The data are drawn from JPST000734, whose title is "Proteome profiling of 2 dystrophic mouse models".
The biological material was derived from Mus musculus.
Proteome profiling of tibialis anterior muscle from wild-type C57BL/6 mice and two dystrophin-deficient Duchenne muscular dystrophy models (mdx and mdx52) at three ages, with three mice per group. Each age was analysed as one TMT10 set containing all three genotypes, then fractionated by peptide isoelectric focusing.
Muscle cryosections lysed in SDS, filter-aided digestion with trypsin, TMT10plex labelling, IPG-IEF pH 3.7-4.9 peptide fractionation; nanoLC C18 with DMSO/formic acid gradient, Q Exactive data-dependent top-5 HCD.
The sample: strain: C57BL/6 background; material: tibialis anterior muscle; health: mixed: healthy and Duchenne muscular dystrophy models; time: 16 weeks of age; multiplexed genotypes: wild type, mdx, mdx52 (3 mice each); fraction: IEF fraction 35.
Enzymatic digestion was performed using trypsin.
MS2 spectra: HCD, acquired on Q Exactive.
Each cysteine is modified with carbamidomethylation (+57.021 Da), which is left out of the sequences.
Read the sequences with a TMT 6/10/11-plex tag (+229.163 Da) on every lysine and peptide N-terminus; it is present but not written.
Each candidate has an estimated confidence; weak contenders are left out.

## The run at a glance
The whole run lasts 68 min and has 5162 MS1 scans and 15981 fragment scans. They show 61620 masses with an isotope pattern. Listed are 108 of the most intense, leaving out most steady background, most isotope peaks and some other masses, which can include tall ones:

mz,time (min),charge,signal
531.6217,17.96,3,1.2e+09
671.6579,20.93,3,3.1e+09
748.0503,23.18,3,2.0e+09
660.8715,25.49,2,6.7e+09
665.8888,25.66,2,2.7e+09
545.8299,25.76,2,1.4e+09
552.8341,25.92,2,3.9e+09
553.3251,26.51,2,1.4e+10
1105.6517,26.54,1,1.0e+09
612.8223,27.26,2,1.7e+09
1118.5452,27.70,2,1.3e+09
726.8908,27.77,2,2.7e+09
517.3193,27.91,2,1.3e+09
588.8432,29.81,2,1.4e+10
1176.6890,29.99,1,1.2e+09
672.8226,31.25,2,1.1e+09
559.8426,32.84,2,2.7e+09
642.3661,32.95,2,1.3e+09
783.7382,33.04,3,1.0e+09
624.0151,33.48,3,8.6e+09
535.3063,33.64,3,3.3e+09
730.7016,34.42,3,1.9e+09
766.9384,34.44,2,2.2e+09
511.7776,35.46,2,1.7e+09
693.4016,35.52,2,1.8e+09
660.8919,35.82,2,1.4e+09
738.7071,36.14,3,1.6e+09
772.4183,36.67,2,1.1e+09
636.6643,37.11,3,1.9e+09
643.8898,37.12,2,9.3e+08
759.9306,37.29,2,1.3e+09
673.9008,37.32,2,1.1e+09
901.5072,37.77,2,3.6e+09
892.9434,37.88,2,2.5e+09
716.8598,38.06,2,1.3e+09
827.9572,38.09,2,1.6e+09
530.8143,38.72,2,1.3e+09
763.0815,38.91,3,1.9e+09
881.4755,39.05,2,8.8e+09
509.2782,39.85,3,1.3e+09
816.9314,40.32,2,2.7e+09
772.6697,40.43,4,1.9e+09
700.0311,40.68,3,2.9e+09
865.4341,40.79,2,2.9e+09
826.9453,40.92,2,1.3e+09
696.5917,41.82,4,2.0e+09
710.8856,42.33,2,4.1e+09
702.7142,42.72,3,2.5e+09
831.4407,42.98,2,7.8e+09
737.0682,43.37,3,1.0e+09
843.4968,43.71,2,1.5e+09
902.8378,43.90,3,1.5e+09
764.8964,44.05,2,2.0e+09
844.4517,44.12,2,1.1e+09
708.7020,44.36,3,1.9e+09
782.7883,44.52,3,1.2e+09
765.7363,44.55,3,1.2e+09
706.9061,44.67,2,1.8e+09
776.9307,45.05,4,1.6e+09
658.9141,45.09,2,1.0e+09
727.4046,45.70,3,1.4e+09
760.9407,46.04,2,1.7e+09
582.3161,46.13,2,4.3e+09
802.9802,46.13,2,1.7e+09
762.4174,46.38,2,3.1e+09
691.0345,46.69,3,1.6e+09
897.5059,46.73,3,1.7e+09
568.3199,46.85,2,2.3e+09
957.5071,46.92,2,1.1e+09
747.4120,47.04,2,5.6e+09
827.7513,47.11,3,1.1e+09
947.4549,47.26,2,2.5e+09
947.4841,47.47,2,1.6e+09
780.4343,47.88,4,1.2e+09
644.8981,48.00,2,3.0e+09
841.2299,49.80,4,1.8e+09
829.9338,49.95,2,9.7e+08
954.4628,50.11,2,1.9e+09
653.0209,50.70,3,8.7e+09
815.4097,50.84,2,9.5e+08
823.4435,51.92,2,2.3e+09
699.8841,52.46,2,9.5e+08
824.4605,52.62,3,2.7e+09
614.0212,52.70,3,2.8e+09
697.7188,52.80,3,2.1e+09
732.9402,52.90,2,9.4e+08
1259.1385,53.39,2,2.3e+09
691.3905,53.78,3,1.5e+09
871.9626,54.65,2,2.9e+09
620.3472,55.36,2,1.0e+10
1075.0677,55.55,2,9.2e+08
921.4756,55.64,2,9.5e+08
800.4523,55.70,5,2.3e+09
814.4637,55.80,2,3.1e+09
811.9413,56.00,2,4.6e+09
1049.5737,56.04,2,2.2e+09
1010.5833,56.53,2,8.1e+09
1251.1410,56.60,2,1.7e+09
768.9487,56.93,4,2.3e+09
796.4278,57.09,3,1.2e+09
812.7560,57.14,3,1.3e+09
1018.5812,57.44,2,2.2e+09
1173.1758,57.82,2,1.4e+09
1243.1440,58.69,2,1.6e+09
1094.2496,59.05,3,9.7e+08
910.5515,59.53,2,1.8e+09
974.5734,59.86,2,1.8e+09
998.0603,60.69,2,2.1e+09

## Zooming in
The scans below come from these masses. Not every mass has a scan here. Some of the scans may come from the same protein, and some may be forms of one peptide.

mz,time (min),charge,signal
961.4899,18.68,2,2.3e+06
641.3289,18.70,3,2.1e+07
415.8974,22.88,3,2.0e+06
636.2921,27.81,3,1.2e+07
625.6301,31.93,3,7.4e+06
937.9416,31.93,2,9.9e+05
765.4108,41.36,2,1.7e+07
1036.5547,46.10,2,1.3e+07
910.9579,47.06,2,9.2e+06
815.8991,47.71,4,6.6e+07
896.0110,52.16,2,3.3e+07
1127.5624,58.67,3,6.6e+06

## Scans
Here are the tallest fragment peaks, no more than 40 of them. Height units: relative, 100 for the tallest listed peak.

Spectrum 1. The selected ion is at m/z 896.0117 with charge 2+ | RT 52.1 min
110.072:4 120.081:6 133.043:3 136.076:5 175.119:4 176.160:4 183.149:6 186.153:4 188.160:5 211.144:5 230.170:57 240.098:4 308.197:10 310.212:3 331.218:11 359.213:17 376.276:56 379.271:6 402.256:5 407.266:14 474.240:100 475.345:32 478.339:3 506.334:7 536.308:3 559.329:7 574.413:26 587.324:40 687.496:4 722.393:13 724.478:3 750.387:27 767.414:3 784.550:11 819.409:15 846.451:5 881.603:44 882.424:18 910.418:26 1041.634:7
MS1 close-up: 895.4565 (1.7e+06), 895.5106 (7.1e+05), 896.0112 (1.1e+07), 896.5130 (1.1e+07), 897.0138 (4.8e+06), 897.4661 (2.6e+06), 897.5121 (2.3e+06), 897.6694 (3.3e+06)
Hits: {"EDLYCPPIVVK": "firm, 99%"}
Protein: Dysferlin (Dysf, Q9ESD7)
Peak identities:
- 376.276: y1
- 475.345: y2
- 574.413: y3
- 687.496: y4
- 784.550: y5
- 881.603: y6
- 1041.634: y7
- 359.213: b1
- 474.240: b2
- 587.324: b3
- 750.387: b4
- 910.418: b5
- 331.218: a1
- 559.329: a3
- 722.393: a4
- 882.424: a5
- 183.149: int(PI-CO)
- 211.144: int(PI)
- 308.197: int(PPI)
- 310.212: int(PIV)
- 407.266: int(PPIV)
- 506.334: int(PPIVV)
- 133.043: imm C(cam)
- 136.076: imm Y
- 230.170: intact tag

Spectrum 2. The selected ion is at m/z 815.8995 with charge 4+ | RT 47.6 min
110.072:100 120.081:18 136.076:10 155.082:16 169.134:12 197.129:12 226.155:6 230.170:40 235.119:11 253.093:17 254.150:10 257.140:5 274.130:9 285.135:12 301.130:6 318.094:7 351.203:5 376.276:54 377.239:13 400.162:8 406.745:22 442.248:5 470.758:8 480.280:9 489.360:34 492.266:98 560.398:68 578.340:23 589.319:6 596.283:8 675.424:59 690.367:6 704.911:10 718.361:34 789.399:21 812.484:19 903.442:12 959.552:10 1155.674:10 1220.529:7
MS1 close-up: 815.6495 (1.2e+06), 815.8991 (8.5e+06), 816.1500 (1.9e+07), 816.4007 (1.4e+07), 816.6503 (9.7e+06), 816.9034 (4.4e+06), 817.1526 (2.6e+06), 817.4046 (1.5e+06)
Hits: {"FDPEANSDDACTYHPGVPVFHDALK": "firm, 99%"}
Protein: Cysteine and histidine-rich domain-containing protein 1 (Chordc1, Q9D1P4)
Peak identities:
- 376.276: y1
- 489.360: y2
- 560.398: y3
- 675.424: y4
- 812.484: y5
- 406.745: y5++
- 959.552: y6
- 480.280: y6++
- 1155.674: y8
- 578.340: y8++
- 704.911: y11++
- 377.239: b1
- 492.266: b2
- 589.319: b3
- 718.361: b4
- 789.399: b5
- 903.442: b6
- 1220.529: b9
- 690.367: a4
- 155.082: int(PG)
- 169.134: int(VP-CO)
- 197.129: int(VP)
- 235.119: int(HP)
- 253.093: int(HD)
- 254.150: int(PGV)
- 257.140: int(FH-CO)
- 285.135: int(FH)
- 301.130: int(YH)
- 318.094: int(SDD)
- 351.203: int(PGVP)
- 400.162: int(FHD)
- 596.283: int(PVFHD)
- 110.072: imm H
- 120.081: imm F
- 136.076: imm Y
- 230.170: intact tag

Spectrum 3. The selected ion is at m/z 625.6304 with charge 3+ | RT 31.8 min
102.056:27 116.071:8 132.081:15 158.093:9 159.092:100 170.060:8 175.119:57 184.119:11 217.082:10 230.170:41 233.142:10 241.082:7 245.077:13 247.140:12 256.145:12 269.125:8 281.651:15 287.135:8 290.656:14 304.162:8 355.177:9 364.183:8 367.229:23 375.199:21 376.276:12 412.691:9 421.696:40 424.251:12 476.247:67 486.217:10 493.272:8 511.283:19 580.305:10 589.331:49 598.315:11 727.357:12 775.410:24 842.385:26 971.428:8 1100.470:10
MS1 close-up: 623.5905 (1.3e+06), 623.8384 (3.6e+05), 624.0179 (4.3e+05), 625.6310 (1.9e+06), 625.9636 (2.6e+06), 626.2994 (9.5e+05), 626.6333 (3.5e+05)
Hits: {"HGSSEDEEWLTAER": "firm, 99%"}
Protein: Ubiquitin carboxyl-terminal hydrolase 9X (Usp9x, P70398)
Peak identities:
- 175.119: y1
- 304.162: y2
- 375.199: y3
- 476.247: y4
- 589.331: y5
- 775.410: y6
- 367.229: b1
- 184.119: b1++
- 424.251: b2
- 511.283: b3
- 256.145: b3++
- 598.315: b4
- 727.357: b5
- 364.183: b5++
- 842.385: b6
- 421.696: b6++
- 971.428: b7
- 486.217: b7++
- 1100.470: b8
- 158.093: y1-NH3
- 287.135: y2-NH3
- 493.272: b3-H2O
- 247.140: b3-H2O++
- 580.305: b4-H2O
- 290.656: b4-H2O++
- 355.177: b5-H2O++
- 412.691: b6-H2O++
- 217.082: int(SE)
- 245.077: int(ED)
- 102.056: imm E
- 159.092: imm W
- 230.170: intact tag

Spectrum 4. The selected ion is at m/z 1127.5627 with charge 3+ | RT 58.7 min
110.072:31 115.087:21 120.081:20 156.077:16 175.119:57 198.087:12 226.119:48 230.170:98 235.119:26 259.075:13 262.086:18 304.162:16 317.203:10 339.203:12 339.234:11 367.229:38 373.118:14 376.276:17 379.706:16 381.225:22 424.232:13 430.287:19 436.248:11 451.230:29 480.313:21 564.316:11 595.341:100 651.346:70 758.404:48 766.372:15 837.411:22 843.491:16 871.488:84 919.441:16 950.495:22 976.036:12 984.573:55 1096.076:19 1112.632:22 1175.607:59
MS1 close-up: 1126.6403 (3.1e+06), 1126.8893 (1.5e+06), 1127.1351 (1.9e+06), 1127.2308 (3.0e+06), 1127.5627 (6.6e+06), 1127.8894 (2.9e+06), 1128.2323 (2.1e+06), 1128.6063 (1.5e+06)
Hits: {"HLDYLIQCTNEM(ox)NVNIPQLADSLFER picked at isotope +2": "good, 90%"}
Protein: Phosphatidylinositol-binding clathrin assembly protein (Picalm, Q7M6Y3)
Peak identities:
- 175.119: y1
- 304.162: y2
- 451.230: y3
- 226.119: y3++
- 564.316: y4
- 651.346: y5
- 766.372: y6
- 837.411: y7
- 950.495: y8
- 1175.607: y10
- 367.229: b1
- 480.313: b2
- 595.341: b3
- 758.404: b4
- 379.706: b4++
- 871.488: b5
- 436.248: b5++
- 984.573: b6
- 1112.632: b7
- 339.234: a1
- 843.491: a5
- 262.086: int(CT)
- 339.203: int(IPQ)
- 110.072: imm H
- 120.081: imm F
- 230.170: intact tag

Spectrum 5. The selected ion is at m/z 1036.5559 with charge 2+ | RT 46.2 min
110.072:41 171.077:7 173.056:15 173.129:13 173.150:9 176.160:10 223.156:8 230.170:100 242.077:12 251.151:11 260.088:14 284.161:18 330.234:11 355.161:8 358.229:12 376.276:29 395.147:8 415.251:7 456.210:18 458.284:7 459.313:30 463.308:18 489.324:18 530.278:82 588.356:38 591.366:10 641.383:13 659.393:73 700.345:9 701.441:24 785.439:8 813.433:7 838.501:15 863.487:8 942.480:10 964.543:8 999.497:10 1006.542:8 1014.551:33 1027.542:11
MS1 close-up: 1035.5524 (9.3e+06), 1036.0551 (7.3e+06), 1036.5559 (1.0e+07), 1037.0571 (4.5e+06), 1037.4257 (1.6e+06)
Hits: {"QGDP(ox)GIEGPIGFP(ox)GP(ox)K": "fair, 75%", "something unlisted": "speculative, 25%"}
Protein: Collagen alpha-2(VI) chain (Col6a2, Q02788), if the peptide is right
Peak identities:
- 376.276: y1
- 489.324: y2
- 659.393: y4
- 863.487: y6
- 358.229: b1
- 415.251: b2
- 530.278: b3
- 700.345: b5
- 813.433: b6
- 942.480: b7
- 999.497: b8
- 641.383: y4-H2O
- 330.234: a1
- 785.439: a6
- 284.161: int(P(ox)GI)
- 230.170: intact tag

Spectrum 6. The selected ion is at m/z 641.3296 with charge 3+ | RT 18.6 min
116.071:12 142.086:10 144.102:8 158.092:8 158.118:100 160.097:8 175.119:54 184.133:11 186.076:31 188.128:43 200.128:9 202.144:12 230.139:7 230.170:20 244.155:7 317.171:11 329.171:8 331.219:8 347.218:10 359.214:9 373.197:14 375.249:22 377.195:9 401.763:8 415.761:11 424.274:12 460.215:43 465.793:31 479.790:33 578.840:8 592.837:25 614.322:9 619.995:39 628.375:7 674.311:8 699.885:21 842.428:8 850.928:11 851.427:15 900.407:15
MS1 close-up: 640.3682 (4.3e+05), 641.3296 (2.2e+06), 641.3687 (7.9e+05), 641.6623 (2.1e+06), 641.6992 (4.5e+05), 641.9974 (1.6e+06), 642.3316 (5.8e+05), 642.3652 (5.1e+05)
Hits: {"EKNQPEVDM(ox)SDR": "firm, 99%"}
Protein: Ras suppressor protein 1 (Rsu1, Q01730)
Peak identities:
- 175.119: y1
- 359.214: b1
- 415.761: b3++
- 479.790: b4++
- 592.837: b6++
- 699.885: b8++
- 158.092: y1-NH3
- 460.215: y4-CH4SO
- 674.311: y6-CH4SO
- 900.407: y8-CH4SO
- 331.219: a1
- 619.995: p-CH4SO+++
- 230.170: intact tag

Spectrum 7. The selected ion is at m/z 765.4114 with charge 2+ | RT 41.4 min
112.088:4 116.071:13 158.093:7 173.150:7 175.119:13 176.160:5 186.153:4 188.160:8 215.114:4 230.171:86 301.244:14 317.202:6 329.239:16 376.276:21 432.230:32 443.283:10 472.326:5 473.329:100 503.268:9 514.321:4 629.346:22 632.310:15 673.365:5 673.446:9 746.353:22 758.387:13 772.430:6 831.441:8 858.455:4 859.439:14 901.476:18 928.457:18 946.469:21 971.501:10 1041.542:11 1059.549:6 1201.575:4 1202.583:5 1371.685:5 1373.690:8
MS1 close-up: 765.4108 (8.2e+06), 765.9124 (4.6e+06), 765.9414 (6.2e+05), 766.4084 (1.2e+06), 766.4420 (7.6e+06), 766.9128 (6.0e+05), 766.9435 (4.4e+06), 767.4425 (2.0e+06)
Hits: {"VNADEVGGE(me)ALGR": "good, 85%", "something unlisted": "speculative, 15%"}
Protein: a variant or close relative of Hemoglobin subunit beta-1 (Hbb-b1, P02088)
Peak identities:
- 175.119: y1
- 673.365: y7
- 772.430: y8
- 901.476: y9
- 1201.575: y12
- 329.239: b1
- 443.283: b2
- 514.321: b3
- 629.346: b4
- 758.387: b5
- 971.501: b8
- 158.093: y1-NH3
- 215.114: y2-NH3
- 301.244: a1
- 112.088: imm R-NH3
- 230.171: intact tag
- 1202.583: y12 13C

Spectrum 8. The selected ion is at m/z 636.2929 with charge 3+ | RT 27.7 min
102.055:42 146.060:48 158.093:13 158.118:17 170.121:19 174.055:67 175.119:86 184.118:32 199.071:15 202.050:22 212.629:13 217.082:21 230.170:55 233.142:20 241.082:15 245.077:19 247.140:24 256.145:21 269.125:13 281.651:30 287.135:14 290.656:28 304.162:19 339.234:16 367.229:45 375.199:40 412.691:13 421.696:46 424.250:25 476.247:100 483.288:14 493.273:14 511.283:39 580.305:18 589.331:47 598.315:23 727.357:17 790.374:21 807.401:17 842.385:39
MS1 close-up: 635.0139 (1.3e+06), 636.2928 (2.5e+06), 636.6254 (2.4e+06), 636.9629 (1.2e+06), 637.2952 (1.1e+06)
Against scan 3, the neutral mass is about 31.99 Da heavier. Shared peaks include scan 3's b5, b6, b6++, y1, y2, y3, y4 and y5. Shifted by that mass: scan 3's y6 to 807.401.
Hits: {"HGSSEDEEW(diox)LTAER": "good, 90%"}
Protein: Ubiquitin carboxyl-terminal hydrolase 9X (Usp9x, P70398)
Peak identities:
- 175.119: y1
- 304.162: y2
- 375.199: y3
- 476.247: y4
- 589.331: y5
- 807.401: y6
- 367.229: b1
- 184.118: b1++
- 424.250: b2
- 212.629: b2++
- 511.283: b3
- 256.145: b3++
- 598.315: b4
- 727.357: b5
- 842.385: b6
- 421.696: b6++
- 158.093: y1-NH3
- 287.135: y2-NH3
- 790.374: y6-NH3
- 493.273: b3-H2O
- 247.140: b3-H2O++
- 580.305: b4-H2O
- 290.656: b4-H2O++
- 412.691: b6-H2O++
- 339.234: a1
- 483.288: a3
- 199.071: int(SE-H2O)
- 217.082: int(SE)
- 245.077: int(ED)
- 102.055: imm E
- 230.170: intact tag

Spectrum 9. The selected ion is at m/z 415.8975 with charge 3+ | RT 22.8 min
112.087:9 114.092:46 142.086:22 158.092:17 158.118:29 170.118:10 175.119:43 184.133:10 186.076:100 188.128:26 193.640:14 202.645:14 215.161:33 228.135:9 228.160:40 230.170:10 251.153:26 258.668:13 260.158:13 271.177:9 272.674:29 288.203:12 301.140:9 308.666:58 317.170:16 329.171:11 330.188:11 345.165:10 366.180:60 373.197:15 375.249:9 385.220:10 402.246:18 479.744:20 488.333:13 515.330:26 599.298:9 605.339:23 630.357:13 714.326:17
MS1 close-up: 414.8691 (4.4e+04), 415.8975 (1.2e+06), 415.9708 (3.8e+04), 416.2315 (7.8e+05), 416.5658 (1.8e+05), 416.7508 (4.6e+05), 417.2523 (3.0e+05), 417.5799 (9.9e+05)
Hits: {"RDDDLNLR": "firm, 99%"}
Protein: Collagen alpha-2(VI) chain (Col6a2, Q02788)
Peak identities:
- 175.119: y1
- 288.203: y2
- 402.246: y3
- 515.330: y4
- 630.357: y5
- 373.197: y6++
- 193.640: b1++
- 251.153: b2++
- 308.666: b3++
- 366.180: b4++
- 479.744: b6++
- 158.092: y1-NH3
- 271.177: y2-NH3
- 385.220: y3-NH3
- 599.298: b3-NH3
- 714.326: b4-NH3
- 228.135: int(LN)
- 112.087: imm R-NH3
- 230.170: intact tag

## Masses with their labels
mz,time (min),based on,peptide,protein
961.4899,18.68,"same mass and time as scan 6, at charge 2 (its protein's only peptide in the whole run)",EKNQPEVDM(ox)SDR,Rsu1 (rests on one peptide)
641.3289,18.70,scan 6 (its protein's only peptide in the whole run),EKNQPEVDM(ox)SDR,Rsu1 (rests on one peptide)
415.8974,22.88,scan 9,RDDDLNLR,Col6a2
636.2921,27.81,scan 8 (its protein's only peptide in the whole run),HGSSEDEEW(diox)LTAER,Usp9x (rests on one peptide)
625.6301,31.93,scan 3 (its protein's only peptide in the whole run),HGSSEDEEWLTAER,Usp9x (rests on one peptide)
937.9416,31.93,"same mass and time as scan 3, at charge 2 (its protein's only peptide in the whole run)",HGSSEDEEWLTAER,Usp9x (rests on one peptide)
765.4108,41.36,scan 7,VNADEVGGE(me)ALGR,a variant or close relative of Hbb-b1
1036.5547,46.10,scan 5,QGDP(ox)GIEGPIGFP(ox)GP(ox)K (uncertain),"Col6a2, if the peptide is right"
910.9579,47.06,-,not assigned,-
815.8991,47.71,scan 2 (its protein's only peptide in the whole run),FDPEANSDDACTYHPGVPVFHDALK,Chordc1 (rests on one peptide)
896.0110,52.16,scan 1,EDLYCPPIVVK,Dysf
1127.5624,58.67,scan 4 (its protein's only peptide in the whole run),HLDYLIQCTNEM(ox)NVNIPQLADSLFER picked at isotope +2,Picalm (rests on one peptide)